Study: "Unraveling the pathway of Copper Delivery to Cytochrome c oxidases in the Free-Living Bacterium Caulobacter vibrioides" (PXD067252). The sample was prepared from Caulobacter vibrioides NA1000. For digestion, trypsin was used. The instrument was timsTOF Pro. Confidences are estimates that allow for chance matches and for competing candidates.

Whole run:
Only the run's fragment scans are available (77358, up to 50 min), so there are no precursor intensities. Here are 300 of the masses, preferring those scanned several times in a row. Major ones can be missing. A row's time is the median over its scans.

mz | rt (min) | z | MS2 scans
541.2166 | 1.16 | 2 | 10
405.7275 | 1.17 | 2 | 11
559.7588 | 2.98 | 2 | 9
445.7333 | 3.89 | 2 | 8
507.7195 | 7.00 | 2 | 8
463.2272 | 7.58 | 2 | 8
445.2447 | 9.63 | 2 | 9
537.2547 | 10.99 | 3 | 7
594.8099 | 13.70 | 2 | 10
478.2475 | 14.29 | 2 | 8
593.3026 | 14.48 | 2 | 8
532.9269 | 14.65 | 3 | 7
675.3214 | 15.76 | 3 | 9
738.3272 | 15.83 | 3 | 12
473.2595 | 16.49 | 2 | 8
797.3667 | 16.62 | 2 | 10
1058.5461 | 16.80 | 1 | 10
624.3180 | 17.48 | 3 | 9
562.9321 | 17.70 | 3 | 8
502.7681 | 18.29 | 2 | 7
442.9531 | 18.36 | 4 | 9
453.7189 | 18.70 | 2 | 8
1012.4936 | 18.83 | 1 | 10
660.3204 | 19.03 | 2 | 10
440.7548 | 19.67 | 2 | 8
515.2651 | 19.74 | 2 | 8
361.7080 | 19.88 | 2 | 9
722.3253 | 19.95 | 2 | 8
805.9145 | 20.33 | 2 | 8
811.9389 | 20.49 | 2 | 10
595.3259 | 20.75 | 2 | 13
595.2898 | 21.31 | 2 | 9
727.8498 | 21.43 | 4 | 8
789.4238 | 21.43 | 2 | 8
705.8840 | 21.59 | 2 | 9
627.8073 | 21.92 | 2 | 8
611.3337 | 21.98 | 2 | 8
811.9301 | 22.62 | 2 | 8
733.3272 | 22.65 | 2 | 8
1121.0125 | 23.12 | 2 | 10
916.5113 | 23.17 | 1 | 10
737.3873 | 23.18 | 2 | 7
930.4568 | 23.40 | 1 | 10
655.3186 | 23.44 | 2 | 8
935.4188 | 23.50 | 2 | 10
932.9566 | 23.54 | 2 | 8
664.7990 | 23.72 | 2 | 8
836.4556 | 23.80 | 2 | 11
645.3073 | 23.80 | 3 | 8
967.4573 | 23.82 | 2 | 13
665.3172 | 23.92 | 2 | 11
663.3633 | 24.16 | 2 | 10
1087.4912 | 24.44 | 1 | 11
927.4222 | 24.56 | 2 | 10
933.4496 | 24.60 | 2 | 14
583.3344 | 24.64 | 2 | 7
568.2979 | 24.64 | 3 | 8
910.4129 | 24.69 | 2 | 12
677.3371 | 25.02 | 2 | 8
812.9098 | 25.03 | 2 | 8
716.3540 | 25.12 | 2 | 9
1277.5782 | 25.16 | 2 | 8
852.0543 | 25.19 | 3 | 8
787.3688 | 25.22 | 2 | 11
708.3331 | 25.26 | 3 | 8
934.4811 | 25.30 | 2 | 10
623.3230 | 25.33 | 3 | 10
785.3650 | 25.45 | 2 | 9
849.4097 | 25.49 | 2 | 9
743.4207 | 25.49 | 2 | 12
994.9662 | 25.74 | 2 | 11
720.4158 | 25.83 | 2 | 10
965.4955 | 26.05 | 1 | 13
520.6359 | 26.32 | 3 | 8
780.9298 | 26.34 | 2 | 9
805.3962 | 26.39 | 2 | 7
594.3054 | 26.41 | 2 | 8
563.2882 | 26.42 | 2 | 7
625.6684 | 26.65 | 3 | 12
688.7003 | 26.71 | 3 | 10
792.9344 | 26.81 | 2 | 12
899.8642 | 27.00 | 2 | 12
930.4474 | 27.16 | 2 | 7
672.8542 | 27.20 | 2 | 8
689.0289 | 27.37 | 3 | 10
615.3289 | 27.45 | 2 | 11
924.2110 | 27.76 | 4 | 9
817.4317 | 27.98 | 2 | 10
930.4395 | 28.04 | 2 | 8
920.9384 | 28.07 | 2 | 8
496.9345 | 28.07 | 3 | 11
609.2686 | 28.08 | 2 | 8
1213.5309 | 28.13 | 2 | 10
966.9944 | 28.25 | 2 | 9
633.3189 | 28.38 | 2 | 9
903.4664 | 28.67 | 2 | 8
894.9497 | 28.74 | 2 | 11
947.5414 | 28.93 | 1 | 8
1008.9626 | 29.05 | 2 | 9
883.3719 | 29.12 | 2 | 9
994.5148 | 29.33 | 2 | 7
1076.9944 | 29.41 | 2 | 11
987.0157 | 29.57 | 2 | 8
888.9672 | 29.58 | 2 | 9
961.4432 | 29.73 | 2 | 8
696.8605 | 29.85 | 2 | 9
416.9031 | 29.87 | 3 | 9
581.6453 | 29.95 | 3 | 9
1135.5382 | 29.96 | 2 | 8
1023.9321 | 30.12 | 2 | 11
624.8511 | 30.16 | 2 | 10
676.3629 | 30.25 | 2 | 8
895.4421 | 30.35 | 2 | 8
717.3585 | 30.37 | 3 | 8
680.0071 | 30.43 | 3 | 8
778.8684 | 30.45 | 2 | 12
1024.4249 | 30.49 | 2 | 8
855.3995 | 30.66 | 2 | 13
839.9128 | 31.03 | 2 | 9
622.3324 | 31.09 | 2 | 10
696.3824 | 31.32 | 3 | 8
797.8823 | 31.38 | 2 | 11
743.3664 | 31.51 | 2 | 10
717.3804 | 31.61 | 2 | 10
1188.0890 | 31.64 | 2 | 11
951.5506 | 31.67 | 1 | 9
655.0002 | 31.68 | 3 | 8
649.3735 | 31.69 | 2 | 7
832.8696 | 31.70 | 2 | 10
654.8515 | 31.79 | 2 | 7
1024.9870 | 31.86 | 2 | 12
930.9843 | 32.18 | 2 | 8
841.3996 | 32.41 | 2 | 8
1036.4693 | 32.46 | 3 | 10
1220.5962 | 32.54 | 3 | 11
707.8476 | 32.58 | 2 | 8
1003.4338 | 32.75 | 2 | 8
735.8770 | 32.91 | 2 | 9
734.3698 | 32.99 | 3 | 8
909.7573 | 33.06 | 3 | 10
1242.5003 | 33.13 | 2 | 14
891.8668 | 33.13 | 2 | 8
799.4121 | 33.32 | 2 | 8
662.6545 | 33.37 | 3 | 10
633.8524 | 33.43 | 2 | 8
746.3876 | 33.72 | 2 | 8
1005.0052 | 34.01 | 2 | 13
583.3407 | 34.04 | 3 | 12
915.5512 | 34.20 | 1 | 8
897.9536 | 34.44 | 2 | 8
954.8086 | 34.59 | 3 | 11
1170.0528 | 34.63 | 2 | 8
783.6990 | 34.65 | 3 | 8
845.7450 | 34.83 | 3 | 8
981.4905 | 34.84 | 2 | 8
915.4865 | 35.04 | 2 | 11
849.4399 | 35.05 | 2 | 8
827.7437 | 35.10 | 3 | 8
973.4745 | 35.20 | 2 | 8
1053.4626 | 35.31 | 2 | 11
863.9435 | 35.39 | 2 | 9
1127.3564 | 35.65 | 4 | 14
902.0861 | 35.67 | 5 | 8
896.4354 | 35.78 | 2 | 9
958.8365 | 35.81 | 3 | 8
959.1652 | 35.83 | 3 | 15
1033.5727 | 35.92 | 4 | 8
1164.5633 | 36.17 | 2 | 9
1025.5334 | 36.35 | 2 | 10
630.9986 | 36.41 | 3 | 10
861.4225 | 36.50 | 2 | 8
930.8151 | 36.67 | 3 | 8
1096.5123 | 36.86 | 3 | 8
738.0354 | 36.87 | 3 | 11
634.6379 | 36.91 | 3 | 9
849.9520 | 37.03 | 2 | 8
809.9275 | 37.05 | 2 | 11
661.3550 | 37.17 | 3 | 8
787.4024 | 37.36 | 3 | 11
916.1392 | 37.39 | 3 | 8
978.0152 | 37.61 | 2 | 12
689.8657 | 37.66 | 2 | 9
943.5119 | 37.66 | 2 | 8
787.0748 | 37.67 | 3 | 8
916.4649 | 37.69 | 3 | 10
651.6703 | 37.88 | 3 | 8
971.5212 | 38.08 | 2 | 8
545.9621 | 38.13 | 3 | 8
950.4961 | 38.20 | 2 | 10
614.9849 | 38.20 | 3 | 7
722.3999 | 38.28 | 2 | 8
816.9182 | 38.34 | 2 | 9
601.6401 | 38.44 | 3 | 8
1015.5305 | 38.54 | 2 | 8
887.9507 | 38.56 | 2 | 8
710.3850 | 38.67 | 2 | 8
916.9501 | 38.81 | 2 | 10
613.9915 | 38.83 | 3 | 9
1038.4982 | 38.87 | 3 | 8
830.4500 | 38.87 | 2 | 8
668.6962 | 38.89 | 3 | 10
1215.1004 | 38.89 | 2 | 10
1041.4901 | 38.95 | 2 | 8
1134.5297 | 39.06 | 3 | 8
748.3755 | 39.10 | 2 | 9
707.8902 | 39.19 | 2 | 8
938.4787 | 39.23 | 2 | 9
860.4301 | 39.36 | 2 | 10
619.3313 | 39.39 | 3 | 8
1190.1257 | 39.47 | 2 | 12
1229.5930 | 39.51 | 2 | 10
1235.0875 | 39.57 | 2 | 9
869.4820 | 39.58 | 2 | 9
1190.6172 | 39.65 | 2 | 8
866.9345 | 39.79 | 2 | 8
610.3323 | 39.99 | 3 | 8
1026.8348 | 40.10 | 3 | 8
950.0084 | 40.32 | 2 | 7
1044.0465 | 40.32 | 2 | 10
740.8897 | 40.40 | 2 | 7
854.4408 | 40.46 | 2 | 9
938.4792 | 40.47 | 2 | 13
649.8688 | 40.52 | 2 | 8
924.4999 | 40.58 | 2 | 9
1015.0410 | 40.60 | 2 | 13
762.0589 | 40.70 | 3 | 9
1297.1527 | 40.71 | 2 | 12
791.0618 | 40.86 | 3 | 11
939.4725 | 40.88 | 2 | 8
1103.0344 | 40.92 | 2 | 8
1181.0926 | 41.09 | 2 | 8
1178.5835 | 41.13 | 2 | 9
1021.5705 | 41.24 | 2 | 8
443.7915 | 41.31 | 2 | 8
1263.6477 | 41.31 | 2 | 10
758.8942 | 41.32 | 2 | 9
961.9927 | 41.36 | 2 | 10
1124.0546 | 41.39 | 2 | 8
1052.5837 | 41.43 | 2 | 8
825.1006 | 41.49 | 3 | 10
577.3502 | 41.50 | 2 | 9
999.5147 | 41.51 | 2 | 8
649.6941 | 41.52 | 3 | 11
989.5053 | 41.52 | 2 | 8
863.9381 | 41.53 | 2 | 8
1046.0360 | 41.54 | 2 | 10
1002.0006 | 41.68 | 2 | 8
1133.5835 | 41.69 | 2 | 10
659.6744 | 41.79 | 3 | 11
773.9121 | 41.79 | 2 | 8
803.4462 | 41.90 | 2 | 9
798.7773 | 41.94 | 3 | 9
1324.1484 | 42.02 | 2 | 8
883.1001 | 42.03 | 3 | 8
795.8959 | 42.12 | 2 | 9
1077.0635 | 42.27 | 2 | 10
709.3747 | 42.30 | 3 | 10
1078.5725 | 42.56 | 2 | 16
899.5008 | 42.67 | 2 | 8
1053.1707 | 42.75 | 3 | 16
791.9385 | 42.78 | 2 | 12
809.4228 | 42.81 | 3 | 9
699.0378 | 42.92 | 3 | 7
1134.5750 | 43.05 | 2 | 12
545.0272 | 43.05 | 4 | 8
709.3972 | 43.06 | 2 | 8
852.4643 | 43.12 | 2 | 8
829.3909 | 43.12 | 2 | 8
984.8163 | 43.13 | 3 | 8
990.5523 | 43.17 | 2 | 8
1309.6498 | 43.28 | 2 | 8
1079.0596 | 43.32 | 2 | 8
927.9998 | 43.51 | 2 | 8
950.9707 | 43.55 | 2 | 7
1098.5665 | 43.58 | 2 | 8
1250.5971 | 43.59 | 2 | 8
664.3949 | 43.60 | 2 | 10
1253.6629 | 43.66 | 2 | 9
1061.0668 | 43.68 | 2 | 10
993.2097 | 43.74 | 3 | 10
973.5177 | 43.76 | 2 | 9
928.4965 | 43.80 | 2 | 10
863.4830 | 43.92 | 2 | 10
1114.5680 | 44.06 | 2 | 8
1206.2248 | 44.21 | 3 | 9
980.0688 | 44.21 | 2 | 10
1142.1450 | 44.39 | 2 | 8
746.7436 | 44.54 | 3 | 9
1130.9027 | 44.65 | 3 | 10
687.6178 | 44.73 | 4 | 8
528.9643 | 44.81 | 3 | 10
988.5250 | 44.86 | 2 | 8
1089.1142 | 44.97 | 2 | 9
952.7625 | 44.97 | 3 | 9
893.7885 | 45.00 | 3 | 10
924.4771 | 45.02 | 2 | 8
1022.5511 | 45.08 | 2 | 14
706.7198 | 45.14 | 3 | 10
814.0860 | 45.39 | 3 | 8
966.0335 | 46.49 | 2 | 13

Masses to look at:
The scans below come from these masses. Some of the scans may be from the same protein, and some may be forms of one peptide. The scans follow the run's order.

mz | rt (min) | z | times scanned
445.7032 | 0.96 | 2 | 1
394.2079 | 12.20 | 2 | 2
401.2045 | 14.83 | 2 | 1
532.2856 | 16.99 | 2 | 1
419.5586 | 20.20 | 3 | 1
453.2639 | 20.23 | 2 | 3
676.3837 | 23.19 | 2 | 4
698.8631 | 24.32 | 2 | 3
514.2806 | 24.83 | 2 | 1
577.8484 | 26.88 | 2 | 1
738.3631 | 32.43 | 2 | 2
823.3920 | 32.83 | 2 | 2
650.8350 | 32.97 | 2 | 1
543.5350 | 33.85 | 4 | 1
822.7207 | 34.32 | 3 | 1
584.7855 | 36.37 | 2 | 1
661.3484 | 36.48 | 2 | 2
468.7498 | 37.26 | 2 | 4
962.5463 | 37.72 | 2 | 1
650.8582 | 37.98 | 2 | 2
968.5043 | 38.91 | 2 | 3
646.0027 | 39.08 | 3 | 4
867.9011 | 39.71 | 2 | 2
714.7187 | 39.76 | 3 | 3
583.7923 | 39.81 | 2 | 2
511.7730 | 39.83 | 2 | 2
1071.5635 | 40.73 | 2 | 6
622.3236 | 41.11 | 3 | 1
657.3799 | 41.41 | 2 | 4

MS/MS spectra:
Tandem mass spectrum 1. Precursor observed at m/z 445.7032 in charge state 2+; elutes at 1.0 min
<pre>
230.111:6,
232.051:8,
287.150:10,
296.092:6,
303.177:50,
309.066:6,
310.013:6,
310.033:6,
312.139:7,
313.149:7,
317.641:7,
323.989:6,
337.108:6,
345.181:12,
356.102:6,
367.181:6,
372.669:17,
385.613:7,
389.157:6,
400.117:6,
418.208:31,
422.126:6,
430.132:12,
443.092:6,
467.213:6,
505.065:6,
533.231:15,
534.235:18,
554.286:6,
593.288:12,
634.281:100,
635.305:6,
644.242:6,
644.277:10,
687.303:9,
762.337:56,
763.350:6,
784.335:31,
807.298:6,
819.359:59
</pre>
Peak assignments:
y(2): 303.177
y(3): 418.208
y(4): 533.231
y(5): 634.281
y(5)²⁺: 317.641
y(7): 762.337
y(8): 819.359
y(6)-H2O: 687.303
y(7)-H2O²⁺: 372.669
Peptide call: AGGATDDQR (99%)
Source protein: Probable peptidoglycan D,D-transpeptidase FtsI (ftsI, B8H0A0)

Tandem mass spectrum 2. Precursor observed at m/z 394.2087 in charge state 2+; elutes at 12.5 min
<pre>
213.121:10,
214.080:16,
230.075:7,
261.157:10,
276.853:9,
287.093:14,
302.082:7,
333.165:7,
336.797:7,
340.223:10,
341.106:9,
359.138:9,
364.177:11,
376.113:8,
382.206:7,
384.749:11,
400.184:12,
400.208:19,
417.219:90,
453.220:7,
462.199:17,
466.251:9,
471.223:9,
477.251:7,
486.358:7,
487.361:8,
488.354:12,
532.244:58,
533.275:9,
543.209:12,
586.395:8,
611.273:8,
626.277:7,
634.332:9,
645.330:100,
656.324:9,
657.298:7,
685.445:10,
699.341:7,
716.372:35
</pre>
Peak assignments:
y(4): 417.219
y(5): 532.244
y(6): 645.330
y(7): 716.372
y(7)-NH3: 699.341
int(DN): 230.075
int(LDNG): 400.184
Peptide call: AALDNGAR (85%)
Source protein: 3-isopropylmalate dehydrogenase (leuB, Q9ABN3)

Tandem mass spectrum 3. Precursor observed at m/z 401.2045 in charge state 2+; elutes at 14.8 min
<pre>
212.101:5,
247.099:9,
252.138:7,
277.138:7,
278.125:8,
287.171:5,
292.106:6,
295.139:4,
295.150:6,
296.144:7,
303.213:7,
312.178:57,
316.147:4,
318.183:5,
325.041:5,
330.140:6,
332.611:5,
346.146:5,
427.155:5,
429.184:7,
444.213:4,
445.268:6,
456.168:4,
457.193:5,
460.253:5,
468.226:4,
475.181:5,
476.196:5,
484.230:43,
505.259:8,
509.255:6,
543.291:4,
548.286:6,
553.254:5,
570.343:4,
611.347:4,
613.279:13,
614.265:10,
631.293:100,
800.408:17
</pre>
Peak assignments:
y(2): 312.178
y(4): 484.230
y(5): 631.293
y(5)²⁺: 316.147
b(3): 318.183
y(2)-NH3: 295.150
y(5)-H2O: 613.279
y(5)-NH3: 614.265
Peptide call: AVFGDHR (90%)
Source protein: Probable peptidoglycan D,D-transpeptidase FtsI (ftsI, B8H0A0)

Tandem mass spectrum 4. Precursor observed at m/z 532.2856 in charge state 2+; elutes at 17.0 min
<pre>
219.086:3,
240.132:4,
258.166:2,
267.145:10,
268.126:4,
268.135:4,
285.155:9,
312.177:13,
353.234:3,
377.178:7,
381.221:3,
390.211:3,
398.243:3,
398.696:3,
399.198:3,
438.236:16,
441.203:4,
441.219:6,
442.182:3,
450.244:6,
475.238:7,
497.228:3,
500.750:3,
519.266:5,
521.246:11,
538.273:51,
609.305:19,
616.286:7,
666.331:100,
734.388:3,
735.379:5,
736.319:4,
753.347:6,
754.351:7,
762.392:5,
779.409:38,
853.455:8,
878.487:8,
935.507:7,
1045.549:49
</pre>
Peak assignments:
y(2): 312.177
y(3): 441.219
y(4): 538.273
y(5): 609.305
y(6): 666.331
y(7): 779.409
y(7)²⁺: 390.211
y(8): 878.487
y(9): 935.507
b(3): 285.155
b(4): 398.243
y(4)-NH3: 521.246
y(7)-NH3: 762.392
b(3)-H2O: 267.145
b(3)-NH3: 268.126
b(5)-NH3: 438.236
b(8)-H2O: 734.388
Peptide call: QGVIGAPEHR (99%)
Source protein: Glucan 1,4-beta-glucosidase (CCNA_00839, A0A0H3C7X7)

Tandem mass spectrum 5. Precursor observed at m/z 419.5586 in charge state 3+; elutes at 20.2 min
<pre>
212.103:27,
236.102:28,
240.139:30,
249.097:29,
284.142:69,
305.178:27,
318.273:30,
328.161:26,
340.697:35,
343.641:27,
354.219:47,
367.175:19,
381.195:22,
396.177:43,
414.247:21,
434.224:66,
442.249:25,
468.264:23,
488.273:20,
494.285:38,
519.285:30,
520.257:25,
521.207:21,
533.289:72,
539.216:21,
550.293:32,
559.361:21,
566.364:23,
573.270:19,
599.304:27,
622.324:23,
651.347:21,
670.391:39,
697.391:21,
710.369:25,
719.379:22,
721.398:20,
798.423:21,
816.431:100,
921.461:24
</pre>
Peak assignments:
y(4): 434.224
y(5): 533.289
y(6): 719.379
y(7): 816.431
b(9)²⁺: 520.257
y(7)-H2O: 798.423
b(8)-NH3: 921.461
Peptide call: SPQKPWVDTAK (99%)
Source protein: Glucan 1,4-beta-glucosidase (CCNA_00839, A0A0H3C7X7)

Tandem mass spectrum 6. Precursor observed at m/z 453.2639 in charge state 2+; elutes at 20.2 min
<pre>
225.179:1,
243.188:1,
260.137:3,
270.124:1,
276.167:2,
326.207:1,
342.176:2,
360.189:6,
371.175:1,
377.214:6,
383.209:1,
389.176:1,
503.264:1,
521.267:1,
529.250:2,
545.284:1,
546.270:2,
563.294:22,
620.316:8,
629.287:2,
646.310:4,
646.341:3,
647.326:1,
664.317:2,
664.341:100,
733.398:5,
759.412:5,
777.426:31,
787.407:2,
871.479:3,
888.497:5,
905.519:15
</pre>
Peak assignments:
y(2): 276.167
y(3): 377.214
y(4): 563.294
y(5): 664.341
y(6): 777.426
y(3)-NH3: 360.189
y(4)-H2O: 545.284
y(4)-NH3: 546.270
y(6)-H2O: 759.412
b(3)-NH3: 326.207
precursor: 905.519
Peptide call: KITWTTR (99%)
Source protein: Protein translocase subunit SecE (secE, A0A0H3CEJ9)

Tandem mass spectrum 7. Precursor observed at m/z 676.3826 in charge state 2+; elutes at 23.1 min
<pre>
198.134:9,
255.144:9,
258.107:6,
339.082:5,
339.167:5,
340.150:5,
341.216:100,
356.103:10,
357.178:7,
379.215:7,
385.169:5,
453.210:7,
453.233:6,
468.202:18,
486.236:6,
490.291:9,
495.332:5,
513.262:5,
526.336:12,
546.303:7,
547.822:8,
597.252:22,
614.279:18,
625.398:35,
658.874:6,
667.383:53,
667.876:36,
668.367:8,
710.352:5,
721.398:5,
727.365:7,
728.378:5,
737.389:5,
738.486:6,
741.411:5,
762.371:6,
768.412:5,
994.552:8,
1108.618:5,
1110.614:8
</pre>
Peak assignments:
y(3): 341.216
y(5): 526.336
y(6): 625.398
y(7): 738.486
y(10): 1110.614
b(3): 357.178
b(5): 614.279
b(6): 727.365
b(10): 1108.618
b(3)-H2O: 339.167
b(3)-NH3: 340.150
b(4)-NH3: 468.202
b(5)-NH3: 597.252
precursor-H2O²⁺: 667.383
precursor-NH3²⁺: 667.876
int(QE): 258.107
Peptide call: QIDQEIVGKPPK (99%)
Source protein: Uncharacterized protein (CCNA_02913, A0A0H3CDE9)

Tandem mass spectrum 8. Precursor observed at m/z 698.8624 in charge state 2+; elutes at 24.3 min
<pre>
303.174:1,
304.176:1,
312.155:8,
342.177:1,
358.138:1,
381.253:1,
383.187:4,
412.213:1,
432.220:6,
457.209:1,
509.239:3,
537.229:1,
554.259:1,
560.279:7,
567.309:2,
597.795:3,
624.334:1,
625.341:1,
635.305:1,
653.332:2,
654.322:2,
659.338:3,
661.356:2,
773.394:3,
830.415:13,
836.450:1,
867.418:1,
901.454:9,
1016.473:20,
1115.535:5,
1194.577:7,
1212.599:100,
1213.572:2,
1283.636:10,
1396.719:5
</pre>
Peak assignments:
y(3): 303.174
y(4): 432.220
y(5): 560.279
y(6): 659.338
y(7): 773.394
y(8): 830.415
y(9): 901.454
y(10): 1016.473
y(11): 1115.535
y(12): 1212.599
y(13): 1283.636
b(4): 381.253
b(6): 567.309
b(7): 624.334
y(12)-H2O: 1194.577
y(12)-H2O²⁺: 597.795
precursor: 1396.719
int(PVD): 312.155
int(NVQ): 342.177
int(DAGN): 358.138
int(PVDAGN): 554.259
Peptide call: IAPVDAGNVQEAGR (99%)
Source protein: Glucan 1,4-beta-glucosidase (CCNA_00839, A0A0H3C7X7)

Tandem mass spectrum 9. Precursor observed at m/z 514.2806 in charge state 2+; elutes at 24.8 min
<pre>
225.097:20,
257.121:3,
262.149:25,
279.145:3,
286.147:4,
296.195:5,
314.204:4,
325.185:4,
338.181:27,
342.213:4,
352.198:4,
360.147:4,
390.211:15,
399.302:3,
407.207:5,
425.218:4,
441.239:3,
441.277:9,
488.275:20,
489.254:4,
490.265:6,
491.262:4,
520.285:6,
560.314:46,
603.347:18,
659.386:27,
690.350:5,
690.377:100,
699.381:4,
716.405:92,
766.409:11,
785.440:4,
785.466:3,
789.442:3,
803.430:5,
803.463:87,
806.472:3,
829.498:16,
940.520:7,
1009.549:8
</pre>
Peak assignments:
y(2): 262.149
y(4): 490.265
y(5): 603.347
y(6): 690.377
y(7): 803.463
y(8): 940.520
b(2): 225.097
b(3): 338.181
b(4): 425.218
b(7): 766.409
y(3)-NH3: 360.147
y(7)-H2O: 785.440
b(4)-H2O: 407.207
b(5)-H2O: 520.285
Peptide call: SHLSLIDSR (99%)
Source protein: Acyl-CoA dehydrogenase, short-chain specific (CCNA_02129, A0A0H3C889)
Looks chimeric with: AGALGVAVSQR [z=2] - y(3) 390.211, y(5) 560.314, y(6) 659.386, y(7) 716.405

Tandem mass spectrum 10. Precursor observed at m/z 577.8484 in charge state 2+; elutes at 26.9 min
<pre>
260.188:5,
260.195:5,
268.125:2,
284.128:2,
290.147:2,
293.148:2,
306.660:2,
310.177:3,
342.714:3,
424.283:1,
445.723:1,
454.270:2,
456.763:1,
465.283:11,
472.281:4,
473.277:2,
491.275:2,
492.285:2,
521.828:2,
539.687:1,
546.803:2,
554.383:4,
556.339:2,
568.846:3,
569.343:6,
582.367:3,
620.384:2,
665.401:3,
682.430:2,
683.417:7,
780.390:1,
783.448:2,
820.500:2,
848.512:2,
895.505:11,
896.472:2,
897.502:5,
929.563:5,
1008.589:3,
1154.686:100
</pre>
Peak assignments:
y(2): 260.195
y(4): 472.281
b(6): 582.367
b(7): 683.417
b(9): 895.505
b(10): 1008.589
y(4)-H2O: 454.270
y(10)-NH3²⁺: 491.275
b(7)-H2O: 665.401
precursor-H2O²⁺: 568.846
precursor-NH3²⁺: 569.343
precursor: 1154.686
Peptide call: RVAAALTPDLK (90%)
Source protein: 3-isopropylmalate dehydrogenase (leuB, Q9ABN3)

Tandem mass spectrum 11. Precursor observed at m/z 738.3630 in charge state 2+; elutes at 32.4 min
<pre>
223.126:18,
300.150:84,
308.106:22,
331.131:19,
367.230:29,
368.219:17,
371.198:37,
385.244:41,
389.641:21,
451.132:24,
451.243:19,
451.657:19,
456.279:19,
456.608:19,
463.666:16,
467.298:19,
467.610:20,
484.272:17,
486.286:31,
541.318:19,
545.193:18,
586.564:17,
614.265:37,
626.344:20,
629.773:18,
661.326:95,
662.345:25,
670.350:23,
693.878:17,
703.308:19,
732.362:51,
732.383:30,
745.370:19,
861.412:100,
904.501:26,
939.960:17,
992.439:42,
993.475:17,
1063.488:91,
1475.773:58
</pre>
Peak assignments:
y(6): 661.326
y(7): 732.362
y(8): 861.412
y(9): 992.439
y(10): 1063.488
b(3): 300.150
b(5): 484.272
a(5): 456.279
Peptide call: LDAIAMEAAEQTGR (90%)
Source protein: Ribosomal RNA small subunit methyltransferase E (CCNA_03528, A0A0H3CF65)

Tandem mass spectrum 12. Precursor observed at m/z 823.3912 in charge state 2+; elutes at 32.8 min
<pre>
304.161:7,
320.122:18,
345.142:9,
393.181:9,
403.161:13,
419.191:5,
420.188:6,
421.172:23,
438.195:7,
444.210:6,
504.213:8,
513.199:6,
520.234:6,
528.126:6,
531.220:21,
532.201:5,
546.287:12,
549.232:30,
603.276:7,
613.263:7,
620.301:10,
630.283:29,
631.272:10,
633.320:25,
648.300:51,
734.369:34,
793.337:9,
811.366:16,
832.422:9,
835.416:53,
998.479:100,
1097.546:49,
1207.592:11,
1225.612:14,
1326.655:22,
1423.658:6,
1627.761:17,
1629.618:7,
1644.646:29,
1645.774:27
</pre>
Peak assignments:
y(2): 304.161
y(4): 546.287
y(5): 633.320
y(6): 734.369
y(7): 835.416
y(8): 998.479
y(9): 1097.546
y(10): 1225.612
y(11): 1326.655
b(3): 320.122
b(4): 421.172
b(5): 549.232
b(6): 648.300
b(7): 811.366
y(10)-H2O: 1207.592
y(12)-H2O: 1423.658
b(4)-H2O: 403.161
b(5)-H2O: 531.220
b(5)-NH3: 532.201
b(6)-H2O: 630.283
b(6)-NH3: 631.272
a(6): 620.301
precursor: 1645.774
int(DTQ): 345.142
int(DTQV): 444.210
Peptide call: GFDTQVYTTSEIER (99%)
Source protein: 3-isopropylmalate dehydrogenase (leuB, Q9ABN3)

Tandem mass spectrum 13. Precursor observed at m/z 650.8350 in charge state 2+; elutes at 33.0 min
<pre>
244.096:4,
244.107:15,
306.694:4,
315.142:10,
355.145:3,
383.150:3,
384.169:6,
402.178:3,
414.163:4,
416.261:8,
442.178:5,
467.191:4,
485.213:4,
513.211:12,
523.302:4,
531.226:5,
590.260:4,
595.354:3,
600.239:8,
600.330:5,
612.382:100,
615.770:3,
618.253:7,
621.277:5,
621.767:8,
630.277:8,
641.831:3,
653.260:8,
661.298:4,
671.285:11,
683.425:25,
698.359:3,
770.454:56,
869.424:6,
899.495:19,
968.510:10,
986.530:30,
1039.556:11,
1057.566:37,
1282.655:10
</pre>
Peak assignments:
y(4): 416.261
y(6): 612.382
y(6)²⁺: 306.694
y(7): 683.425
y(8): 770.454
y(9): 899.495
y(10): 986.530
y(11): 1057.566
b(2): 244.107
b(3): 315.142
b(4): 402.178
b(5): 531.226
b(6): 618.253
y(6)-NH3: 595.354
y(10)-H2O: 968.510
y(11)-H2O: 1039.556
b(4)-H2O: 384.169
b(5)-H2O: 513.211
b(6)-H2O: 600.239
b(7)-H2O: 671.285
a(6): 590.260
precursor-H2O²⁺: 641.831
Peptide call: GWASESAPVGALR (99%)
Source protein: Acyl-CoA dehydrogenase, short-chain specific (CCNA_02129, A0A0H3C889)

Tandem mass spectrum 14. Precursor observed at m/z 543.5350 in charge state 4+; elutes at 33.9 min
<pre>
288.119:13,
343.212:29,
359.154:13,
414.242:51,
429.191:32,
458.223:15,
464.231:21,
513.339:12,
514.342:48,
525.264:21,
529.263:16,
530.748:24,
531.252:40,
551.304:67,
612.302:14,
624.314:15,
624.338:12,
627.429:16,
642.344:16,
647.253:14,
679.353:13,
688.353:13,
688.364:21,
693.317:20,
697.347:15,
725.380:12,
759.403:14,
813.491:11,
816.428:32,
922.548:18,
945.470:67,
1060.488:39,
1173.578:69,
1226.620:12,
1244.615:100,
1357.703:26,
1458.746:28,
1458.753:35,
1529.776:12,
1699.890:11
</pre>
Peak assignments:
y(3): 343.212
y(4): 414.242
y(5): 551.304
y(6): 688.364
y(7): 759.403
y(8): 816.428
y(9): 945.470
y(10): 1060.488
y(10)²⁺: 530.748
y(11): 1173.578
y(12): 1244.615
y(13): 1357.703
y(13)²⁺: 679.353
y(14): 1458.746
y(15): 1529.776
y(17): 1699.890
b(7): 642.344
y(9)-H2O²⁺: 464.231
y(12)-H2O: 1226.620
b(6)-H2O: 525.264
b(7)-H2O: 624.338
int(TGE): 288.119
int(ATGE): 359.154
Peptide call: IATGEAVATLAIDEGAHHAPAR (99%)
Source protein: Acyl-CoA dehydrogenase, short-chain specific (CCNA_02129, A0A0H3C889)

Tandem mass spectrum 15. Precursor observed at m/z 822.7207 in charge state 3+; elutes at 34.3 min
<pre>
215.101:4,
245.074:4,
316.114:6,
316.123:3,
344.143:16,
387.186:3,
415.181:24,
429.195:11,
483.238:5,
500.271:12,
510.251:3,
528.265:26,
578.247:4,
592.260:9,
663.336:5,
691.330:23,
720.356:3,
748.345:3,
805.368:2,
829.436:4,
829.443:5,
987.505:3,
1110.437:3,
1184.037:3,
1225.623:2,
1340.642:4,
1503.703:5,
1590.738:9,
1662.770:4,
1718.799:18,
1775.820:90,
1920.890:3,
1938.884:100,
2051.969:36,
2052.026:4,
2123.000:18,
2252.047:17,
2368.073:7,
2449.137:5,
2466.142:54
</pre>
Peak assignments:
y(7): 829.443
y(9): 987.505
y(11): 1225.623
y(12): 1340.642
y(13): 1503.703
y(14): 1590.738
y(16): 1718.799
y(17): 1775.820
y(18): 1938.884
y(19): 2051.969
y(20): 2123.000
y(21): 2252.047
y(22)²⁺: 1184.037
b(2): 215.101
b(3): 344.143
b(4): 415.181
b(5): 528.265
b(6): 691.330
b(7): 748.345
b(8): 805.368
y(18)-H2O: 1920.890
b(5)-H2O: 510.251
a(4): 387.186
a(5): 500.271
a(6): 663.336
a(7): 720.356
precursor: 2466.142
int(DEA): 316.114
int(DEAL): 429.195
Peptide call: VDEALYGGASYDTHGTPLTDEVR (99%)
Source protein: 3-isopropylmalate dehydrogenase (leuB, Q9ABN3)

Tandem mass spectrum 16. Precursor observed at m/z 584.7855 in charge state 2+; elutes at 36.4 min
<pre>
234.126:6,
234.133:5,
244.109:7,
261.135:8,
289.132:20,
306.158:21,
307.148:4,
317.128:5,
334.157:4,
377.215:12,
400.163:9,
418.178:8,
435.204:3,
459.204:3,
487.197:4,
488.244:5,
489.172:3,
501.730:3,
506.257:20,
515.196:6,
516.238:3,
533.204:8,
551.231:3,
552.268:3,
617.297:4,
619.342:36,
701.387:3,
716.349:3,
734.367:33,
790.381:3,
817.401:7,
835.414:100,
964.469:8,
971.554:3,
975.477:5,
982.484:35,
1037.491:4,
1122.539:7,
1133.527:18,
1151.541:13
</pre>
Peak assignments:
y(3): 377.215
y(4): 506.257
y(5): 619.342
y(6): 734.367
y(7): 835.414
y(8): 982.484
b(2): 334.157
b(3): 435.204
y(4)-H2O: 488.244
y(6)-H2O: 716.349
y(7)-H2O: 817.401
y(8)-H2O: 964.469
a(2): 306.158
Peptide call: WFTDLETTR (99%)
Source protein: Acyl-CoA dehydrogenase, short-chain specific (CCNA_02129, A0A0H3C889)

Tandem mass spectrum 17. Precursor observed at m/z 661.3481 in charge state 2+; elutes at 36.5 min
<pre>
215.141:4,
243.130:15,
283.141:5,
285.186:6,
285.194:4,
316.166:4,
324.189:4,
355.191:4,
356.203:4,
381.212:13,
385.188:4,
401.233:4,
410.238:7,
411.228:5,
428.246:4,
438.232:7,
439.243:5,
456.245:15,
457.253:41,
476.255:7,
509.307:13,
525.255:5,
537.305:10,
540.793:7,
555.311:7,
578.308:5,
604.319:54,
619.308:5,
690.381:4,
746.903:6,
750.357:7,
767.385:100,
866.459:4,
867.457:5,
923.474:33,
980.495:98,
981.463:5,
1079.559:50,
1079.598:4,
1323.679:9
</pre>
Peak assignments:
y(4): 457.253
y(5): 604.319
y(6): 767.385
y(7): 866.459
y(8): 923.474
y(9): 980.495
y(10): 1079.559
b(2): 243.130
b(5): 456.245
b(6): 555.311
y(4)-H2O: 439.243
y(6)-NH3: 750.357
b(3)-H2O: 324.189
b(4)-H2O: 381.212
b(5)-H2O: 438.232
b(6)-H2O: 537.305
a(2): 215.141
int(GQP): 283.141
Peptide call: ELVGGVYFGQPR (99%)
Source protein: 3-isopropylmalate dehydrogenase (leuB, Q9ABN3)

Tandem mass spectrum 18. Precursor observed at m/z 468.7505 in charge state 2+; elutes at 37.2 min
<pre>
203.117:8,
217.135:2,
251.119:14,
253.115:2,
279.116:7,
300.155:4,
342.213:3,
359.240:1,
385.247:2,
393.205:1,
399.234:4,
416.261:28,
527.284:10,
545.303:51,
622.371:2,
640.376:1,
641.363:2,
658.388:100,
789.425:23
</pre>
Peak assignments:
y(3): 359.240
y(4): 416.261
y(5): 545.303
y(6): 658.388
y(7): 789.425
b(2): 279.116
y(3)-NH3: 342.213
y(4)-NH3: 399.234
y(6)-H2O: 640.376
y(6)-NH3: 641.363
a(2): 251.119
int(LEG): 300.155
Peptide call: FMLEGLAR (99%)
Source protein: AcrR-family transcriptional regulator (CCNA_03453, A0A0H3CD48)

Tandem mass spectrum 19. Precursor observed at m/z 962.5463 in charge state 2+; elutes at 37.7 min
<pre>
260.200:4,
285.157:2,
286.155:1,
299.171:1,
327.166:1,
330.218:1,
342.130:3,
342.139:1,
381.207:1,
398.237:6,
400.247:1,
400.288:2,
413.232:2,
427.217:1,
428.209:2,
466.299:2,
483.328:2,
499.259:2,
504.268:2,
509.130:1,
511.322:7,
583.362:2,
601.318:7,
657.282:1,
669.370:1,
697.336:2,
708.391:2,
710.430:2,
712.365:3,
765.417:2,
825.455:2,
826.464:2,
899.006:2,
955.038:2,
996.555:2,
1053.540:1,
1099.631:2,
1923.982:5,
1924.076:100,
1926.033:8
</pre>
Peak assignments:
y(2): 260.200
y(4): 504.268
y(5): 601.318
y(10): 1099.631
b(3): 285.157
b(4): 398.237
b(5): 511.322
b(7): 710.430
b(8): 825.455
b(4)-NH3: 381.207
a(5): 483.328
precursor: 1924.076
Peptide call: VGQLIQADIGSIKPEDLK (90%)
Source protein: Glucan 1,4-beta-glucosidase (CCNA_00839, A0A0H3C7X7)

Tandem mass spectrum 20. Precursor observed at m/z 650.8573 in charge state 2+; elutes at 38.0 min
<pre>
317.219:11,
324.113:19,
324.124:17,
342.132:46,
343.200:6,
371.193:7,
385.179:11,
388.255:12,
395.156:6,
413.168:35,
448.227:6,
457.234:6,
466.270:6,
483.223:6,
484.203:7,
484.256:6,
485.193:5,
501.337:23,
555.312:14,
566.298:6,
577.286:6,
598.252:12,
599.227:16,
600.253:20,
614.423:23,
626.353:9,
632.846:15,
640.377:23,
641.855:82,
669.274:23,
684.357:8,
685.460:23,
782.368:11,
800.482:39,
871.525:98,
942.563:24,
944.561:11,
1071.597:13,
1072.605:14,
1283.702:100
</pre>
Peak assignments:
y(3): 317.219
y(4): 388.255
y(5): 501.337
y(6): 614.423
y(7): 685.460
y(8): 800.482
y(9): 871.525
y(10): 942.563
y(11): 1071.597
b(3)-NH3: 342.132
b(4)-NH3: 413.168
b(5)-H2O: 483.223
b(5)-NH3: 484.203
b(6)-H2O: 598.252
b(6)-NH3: 599.227
b(8)-H2O: 782.368
precursor-H2O²⁺: 641.855
int(ADAL): 371.193
y(11) M+1: 1072.605
Peptide call: QTEAADALLAAVK (99%)
Source protein: 3-isopropylmalate dehydrogenase (leuB, Q9ABN3)

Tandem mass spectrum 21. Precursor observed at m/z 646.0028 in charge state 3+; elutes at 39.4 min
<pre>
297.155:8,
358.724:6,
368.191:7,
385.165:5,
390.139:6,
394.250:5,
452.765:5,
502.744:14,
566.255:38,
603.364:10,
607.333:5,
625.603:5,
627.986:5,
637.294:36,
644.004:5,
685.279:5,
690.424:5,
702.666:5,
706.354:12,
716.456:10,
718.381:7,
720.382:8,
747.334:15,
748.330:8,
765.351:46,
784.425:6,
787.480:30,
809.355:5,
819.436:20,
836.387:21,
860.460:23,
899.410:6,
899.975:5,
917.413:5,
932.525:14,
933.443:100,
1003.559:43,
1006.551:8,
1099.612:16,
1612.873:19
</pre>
Peak assignments:
y(4): 566.255
y(5): 637.294
y(6): 765.351
y(7): 836.387
y(8): 933.443
y(9)²⁺: 502.744
y(16)²⁺: 860.460
b(4): 385.165
b(7): 706.354
b(8): 819.436
b(9): 932.525
b(10): 1003.559
y(6)-H2O: 747.334
y(6)-NH3: 748.330
int(PAQ): 297.155
int(APAQ): 368.191
int(PAIHAL): 603.364
Peptide call: TDPAIHALLAPAQAEFDR (99%)
Source protein: AcrR-family transcriptional regulator (CCNA_03453, A0A0H3CD48)

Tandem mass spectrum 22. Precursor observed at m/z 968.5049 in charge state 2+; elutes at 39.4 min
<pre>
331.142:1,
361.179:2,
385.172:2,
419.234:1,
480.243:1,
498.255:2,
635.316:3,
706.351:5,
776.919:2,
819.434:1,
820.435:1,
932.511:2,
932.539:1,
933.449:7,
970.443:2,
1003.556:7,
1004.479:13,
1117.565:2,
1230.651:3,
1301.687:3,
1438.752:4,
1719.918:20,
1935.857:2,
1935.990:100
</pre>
The same neutral mass as scan 21, at another charge and at about the same time. The peaks in common include that scan's b(4), b(7), b(8), b(9), b(10) and y(8).
Peak assignments:
y(8): 933.449
y(9): 1004.479
y(10): 1117.565
y(11): 1230.651
y(12): 1301.687
y(13): 1438.752
y(16): 1719.918
b(4): 385.172
b(5): 498.255
b(6): 635.316
b(7): 706.351
b(8): 819.434
b(9): 932.511
b(10): 1003.556
b(5)-H2O: 480.243
precursor: 1935.990
b(8) M+1: 820.435
Peptide call: TDPAIHALLAPAQAEFDR (90%)
Source protein: AcrR-family transcriptional regulator (CCNA_03453, A0A0H3CD48)

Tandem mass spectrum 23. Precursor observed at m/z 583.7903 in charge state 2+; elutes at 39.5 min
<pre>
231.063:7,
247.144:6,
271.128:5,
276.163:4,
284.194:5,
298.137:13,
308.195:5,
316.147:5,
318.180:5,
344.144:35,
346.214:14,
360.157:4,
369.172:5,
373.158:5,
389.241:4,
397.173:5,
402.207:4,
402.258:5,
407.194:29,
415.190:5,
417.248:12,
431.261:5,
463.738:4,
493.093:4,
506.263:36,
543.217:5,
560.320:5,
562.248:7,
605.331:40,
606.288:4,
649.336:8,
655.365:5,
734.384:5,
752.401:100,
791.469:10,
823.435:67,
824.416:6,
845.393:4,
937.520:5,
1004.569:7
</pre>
Peak assignments:
y(3): 407.194
y(4): 506.263
y(5): 605.331
y(6): 752.401
y(7): 823.435
b(2): 231.063
b(3): 344.144
b(5): 562.248
y(6)-H2O: 734.384
b(4)-H2O: 397.173
a(3): 316.147
int(FV): 247.144
int(AFV): 318.180
int(FVV): 346.214
int(VME): 360.157
int(AFVV): 417.248
int(LAFV): 431.261
Peptide call: DDLAFVVMEK (99%)
Source protein: Acetyltransferase (CCNA_00914, A0A0H3C5W8)

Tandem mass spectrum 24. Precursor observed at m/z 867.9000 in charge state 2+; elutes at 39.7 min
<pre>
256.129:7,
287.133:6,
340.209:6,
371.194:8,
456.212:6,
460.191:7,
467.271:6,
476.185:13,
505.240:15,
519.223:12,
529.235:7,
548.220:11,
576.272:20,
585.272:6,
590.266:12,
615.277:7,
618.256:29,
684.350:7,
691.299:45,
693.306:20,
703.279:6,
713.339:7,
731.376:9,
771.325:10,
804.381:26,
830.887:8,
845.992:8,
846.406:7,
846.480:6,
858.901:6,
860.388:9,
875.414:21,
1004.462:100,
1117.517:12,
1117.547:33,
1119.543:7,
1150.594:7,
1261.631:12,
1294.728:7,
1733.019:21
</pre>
Peak assignments:
y(5): 505.240
y(6): 576.272
y(7): 691.299
y(8): 804.381
y(9): 875.414
y(10): 1004.462
y(11): 1117.547
b(4): 476.185
b(6): 618.256
b(8): 860.388
b(7)-H2O: 713.339
precursor-H2O²⁺: 858.901
int(VEAA): 371.194
Peptide call: SC[Carbamidomethyl]VEAALEALDAGADSR (99%)
Source protein: Acyl-CoA dehydrogenase, short-chain specific (CCNA_02129, A0A0H3C889)

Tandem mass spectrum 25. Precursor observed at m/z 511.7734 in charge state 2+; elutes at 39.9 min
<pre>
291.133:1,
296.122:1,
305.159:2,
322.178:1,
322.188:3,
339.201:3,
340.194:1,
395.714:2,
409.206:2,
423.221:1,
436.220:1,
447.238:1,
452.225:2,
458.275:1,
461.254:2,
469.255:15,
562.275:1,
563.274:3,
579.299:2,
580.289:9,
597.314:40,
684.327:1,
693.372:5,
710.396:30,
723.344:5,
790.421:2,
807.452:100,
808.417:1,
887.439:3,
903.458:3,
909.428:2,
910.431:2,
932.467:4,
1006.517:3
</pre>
Peak assignments:
y(2): 322.188
y(3): 469.255
y(4): 597.314
y(5): 710.396
y(6): 807.452
y(7)²⁺: 461.254
y(2)-NH3: 305.159
y(3)-NH3: 452.225
y(4)-NH3: 580.289
y(5)-NH3: 693.372
y(6)-NH3: 790.421
y(6)-NH3²⁺: 395.714
b(3)-NH3: 296.122
b(4)-NH3: 409.206
b(6)-NH3: 684.327
int(PLQ): 339.201
Peptide call: TNPLQFFR (99%)
Source protein: Protein translocase subunit SecE (secE, A0A0H3CEJ9)

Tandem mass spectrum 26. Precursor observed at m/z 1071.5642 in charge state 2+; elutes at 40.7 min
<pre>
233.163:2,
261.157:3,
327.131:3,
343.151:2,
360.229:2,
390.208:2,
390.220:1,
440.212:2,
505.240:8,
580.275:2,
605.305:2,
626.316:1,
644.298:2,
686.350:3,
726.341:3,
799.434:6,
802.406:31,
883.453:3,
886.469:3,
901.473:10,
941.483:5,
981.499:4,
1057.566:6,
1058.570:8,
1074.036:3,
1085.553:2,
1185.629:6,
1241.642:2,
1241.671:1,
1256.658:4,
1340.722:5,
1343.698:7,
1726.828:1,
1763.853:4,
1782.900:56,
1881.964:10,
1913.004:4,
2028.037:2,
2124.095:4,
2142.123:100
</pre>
Peak assignments:
y(3): 390.208
y(4): 505.240
y(7): 802.406
y(8): 901.473
y(10): 1057.566
y(12): 1185.629
y(13): 1256.658
y(14): 1343.698
y(18): 1782.900
y(19): 1881.964
y(19)²⁺: 941.483
b(2): 261.157
b(3): 360.229
b(6): 686.350
b(7): 799.434
b(8): 886.469
b(11): 1085.553
b(13): 1241.642
b(14): 1340.722
y(8)-H2O: 883.453
a(2): 233.163
precursor: 2142.123
int(PND): 327.131
int(PNDL): 440.212
Peptide call: LFVPNDLSAGAGVVPTVDQSR (99%)
Source protein: Ribosomal RNA small subunit methyltransferase E (CCNA_03528, A0A0H3CF65)

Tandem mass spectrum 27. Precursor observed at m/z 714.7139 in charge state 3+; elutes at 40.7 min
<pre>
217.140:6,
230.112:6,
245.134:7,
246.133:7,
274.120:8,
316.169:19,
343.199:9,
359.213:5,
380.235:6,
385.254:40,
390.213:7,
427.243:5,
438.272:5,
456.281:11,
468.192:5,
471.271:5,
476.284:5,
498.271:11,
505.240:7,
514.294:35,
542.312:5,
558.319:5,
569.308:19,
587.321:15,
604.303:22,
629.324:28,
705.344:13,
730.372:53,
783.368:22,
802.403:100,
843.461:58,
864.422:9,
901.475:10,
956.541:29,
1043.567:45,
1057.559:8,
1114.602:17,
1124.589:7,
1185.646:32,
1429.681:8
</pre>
The same neutral mass as scan 26, in a different charge state and at about the same time. Recurring here: scan 26's y(3), y(4), y(7), y(8), y(10) and y(12).
Peak assignments:
y(3): 390.213
y(4): 505.240
y(5): 604.303
y(6): 705.344
y(7): 802.403
y(8): 901.475
y(10): 1057.559
y(12): 1185.646
b(12)-H2O: 1124.589
Peptide call: LFVPNDLSAGAGVVPTVDQSR (90%)
Source protein: Ribosomal RNA small subunit methyltransferase E (CCNA_03528, A0A0H3CF65)
Looks chimeric with: LMAASLLTDEPLR [z=2] - b(2) 245.134, b(3) 316.169, y(3) 385.254, y(4) 514.294, b(6) 587.321, y(5) 629.324, y(6) 730.372, y(7) 843.461, y(8) 956.541, y(9) 1043.567, y(10) 1114.602

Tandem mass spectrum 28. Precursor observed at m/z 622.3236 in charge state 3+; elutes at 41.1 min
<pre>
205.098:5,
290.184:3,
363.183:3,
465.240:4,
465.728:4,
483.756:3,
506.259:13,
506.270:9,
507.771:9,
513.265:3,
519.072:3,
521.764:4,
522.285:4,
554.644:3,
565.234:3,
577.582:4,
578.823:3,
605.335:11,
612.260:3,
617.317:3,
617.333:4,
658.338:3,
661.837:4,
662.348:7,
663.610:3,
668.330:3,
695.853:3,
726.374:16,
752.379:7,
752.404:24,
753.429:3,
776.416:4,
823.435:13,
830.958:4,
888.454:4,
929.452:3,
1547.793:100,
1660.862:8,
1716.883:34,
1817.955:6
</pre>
Relative to scan 23, this peptide measures about 698.38 Da heavier. Recurring here: that scan's y(4), y(5), y(6) and y(7). Shifted by that mass: scan 23's b(2) to 929.452 (b(8) here).
Peak assignments:
y(4): 506.270
y(5): 605.335
y(6): 752.404
y(7): 823.435
y(11)²⁺: 661.837
y(13): 1547.793
y(14): 1660.862
b(2): 205.098
b(8): 929.452
b(9)²⁺: 521.764
b(9)-NH3²⁺: 513.265
a(3): 290.184
Peptide call: FGLPQRDDLAFVVMEK (99%)
Source protein: Acetyltransferase (CCNA_00914, A0A0H3C5W8)

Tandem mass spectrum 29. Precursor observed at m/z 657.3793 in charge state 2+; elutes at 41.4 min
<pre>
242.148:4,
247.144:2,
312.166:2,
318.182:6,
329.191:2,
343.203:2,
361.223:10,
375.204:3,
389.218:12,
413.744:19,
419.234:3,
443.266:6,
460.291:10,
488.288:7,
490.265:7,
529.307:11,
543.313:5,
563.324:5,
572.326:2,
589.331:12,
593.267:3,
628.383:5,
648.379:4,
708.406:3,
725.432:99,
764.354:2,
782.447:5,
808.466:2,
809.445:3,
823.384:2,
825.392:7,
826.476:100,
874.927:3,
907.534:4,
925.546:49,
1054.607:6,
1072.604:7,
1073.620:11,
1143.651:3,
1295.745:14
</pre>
Peak assignments:
y(3): 329.191
y(5): 529.307
y(6): 628.383
y(7): 725.432
y(8): 826.476
y(8)²⁺: 413.744
y(9): 925.546
y(10): 1072.604
y(11): 1143.651
y(11)²⁺: 572.326
b(3): 242.148
b(4): 389.218
b(5): 488.288
b(6): 589.331
y(3)-NH3: 312.166
y(7)-NH3: 708.406
y(8)-H2O: 808.466
y(8)-NH3: 809.445
y(9)-H2O: 907.534
y(10)-H2O: 1054.607
y(11)-H2O²⁺: 563.324
a(4): 361.223
a(5): 460.291
precursor-H2O²⁺: 648.379
int(FV): 247.144
int(AFV): 318.182
Peptide call: GLAFVTPVSLGPR (99%)
Source protein: Ribosomal RNA small subunit methyltransferase E (CCNA_03528, A0A0H3CF65)

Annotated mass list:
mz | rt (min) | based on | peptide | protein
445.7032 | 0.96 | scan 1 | AGGATDDQR | ftsI
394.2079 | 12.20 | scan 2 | AALDNGAR | leuB
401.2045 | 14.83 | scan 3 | AVFGDHR | ftsI
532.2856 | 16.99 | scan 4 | QGVIGAPEHR | Glucan 1,4-beta-glucosidase (A0A0H3C7X7)
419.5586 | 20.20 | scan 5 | SPQKPWVDTAK | Glucan 1,4-beta-glucosidase (A0A0H3C7X7)
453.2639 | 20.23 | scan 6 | KITWTTR | secE
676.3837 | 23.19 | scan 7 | QIDQEIVGKPPK | Uncharacterized protein (A0A0H3CDE9)
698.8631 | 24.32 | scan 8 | IAPVDAGNVQEAGR | Glucan 1,4-beta-glucosidase (A0A0H3C7X7)
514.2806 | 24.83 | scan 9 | SHLSLIDSR | Acyl-CoA dehydrogenase, short-chain specific (A0A0H3C889)
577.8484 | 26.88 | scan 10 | RVAAALTPDLK | leuB
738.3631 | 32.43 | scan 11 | LDAIAMEAAEQTGR | Ribosomal RNA small subunit methyltransferase E (A0A0H3CF65)
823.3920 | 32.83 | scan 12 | GFDTQVYTTSEIER | leuB
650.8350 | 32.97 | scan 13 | GWASESAPVGALR | Acyl-CoA dehydrogenase, short-chain specific (A0A0H3C889)
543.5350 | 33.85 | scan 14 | IATGEAVATLAIDEGAHHAPAR | Acyl-CoA dehydrogenase, short-chain specific (A0A0H3C889)
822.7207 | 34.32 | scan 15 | VDEALYGGASYDTHGTPLTDEVR | leuB
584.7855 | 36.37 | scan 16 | WFTDLETTR | Acyl-CoA dehydrogenase, short-chain specific (A0A0H3C889)
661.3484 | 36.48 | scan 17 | ELVGGVYFGQPR | leuB
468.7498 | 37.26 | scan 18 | FMLEGLAR | AcrR-family transcriptional regulator (A0A0H3CD48)
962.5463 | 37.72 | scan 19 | VGQLIQADIGSIKPEDLK | Glucan 1,4-beta-glucosidase (A0A0H3C7X7)
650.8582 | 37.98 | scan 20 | QTEAADALLAAVK | leuB
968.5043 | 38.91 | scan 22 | TDPAIHALLAPAQAEFDR | AcrR-family transcriptional regulator (A0A0H3CD48)
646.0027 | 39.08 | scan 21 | TDPAIHALLAPAQAEFDR | AcrR-family transcriptional regulator (A0A0H3CD48)
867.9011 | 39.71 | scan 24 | SC[Carbamidomethyl]VEAALEALDAGADSR | Acyl-CoA dehydrogenase, short-chain specific (A0A0H3C889)
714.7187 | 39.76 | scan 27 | LFVPNDLSAGAGVVPTVDQSR | Ribosomal RNA small subunit methyltransferase E (A0A0H3CF65)
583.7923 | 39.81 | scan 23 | DDLAFVVMEK | Acetyltransferase (A0A0H3C5W8)
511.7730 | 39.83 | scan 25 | TNPLQFFR | secE
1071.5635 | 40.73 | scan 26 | LFVPNDLSAGAGVVPTVDQSR | Ribosomal RNA small subunit methyltransferase E (A0A0H3CF65)
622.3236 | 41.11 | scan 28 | FGLPQRDDLAFVVMEK | Acetyltransferase (A0A0H3C5W8)
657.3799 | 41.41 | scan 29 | GLAFVTPVSLGPR | Ribosomal RNA small subunit methyltransferase E (A0A0H3CF65)

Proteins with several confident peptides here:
- Scans 1 and 3: 2 peptides of Probable peptidoglycan D,D-transpeptidase FtsI (ftsI, B8H0A0). These scans cover residues 140-146 and 275-283 of its 589 residues.
- Scans 2, 10, 12, 15, 17 and 20: 6 peptides of 3-isopropylmalate dehydrogenase (leuB, Q9ABN3). These scans cover residues 22-55, 130-141, 153-166 and 309-329 of its 350 residues.
- Scans 4, 5, 8 and 19: 4 peptides of Glucan 1,4-beta-glucosidase (CCNA_00839, A0A0H3C7X7). These scans cover residues 68-85, 107-117, 409-418 and 690-703 of its 826 residues.
- Scans 6 and 25: 2 peptides of Protein translocase subunit SecE (secE, A0A0H3CEJ9). These scans cover residues 42-49 and 57-63 of its 105 residues.
- Scans 9, 13, 14, 16 and 24: 5 peptides of Acyl-CoA dehydrogenase, short-chain specific (CCNA_02129, A0A0H3C889). These scans cover residues 17-29, 115-136, 197-205 and 286-311 of its 377 residues.
- Scans 11, 26, 27 and 29: 3 peptides of Ribosomal RNA small subunit methyltransferase E (CCNA_03528, A0A0H3CF65). These scans cover residues 4-24, 122-135 and 203-215 of its 238 residues.
- Scans 18, 21 and 22: 2 peptides of AcrR-family transcriptional regulator (CCNA_03453, A0A0H3CD48). These scans cover residues 120-137 and 165-172 of its 209 residues.
- Scans 23 and 28: 2 peptides of Acetyltransferase (CCNA_00914, A0A0H3C5W8). These scans cover residues 158-173 of its 175 residues.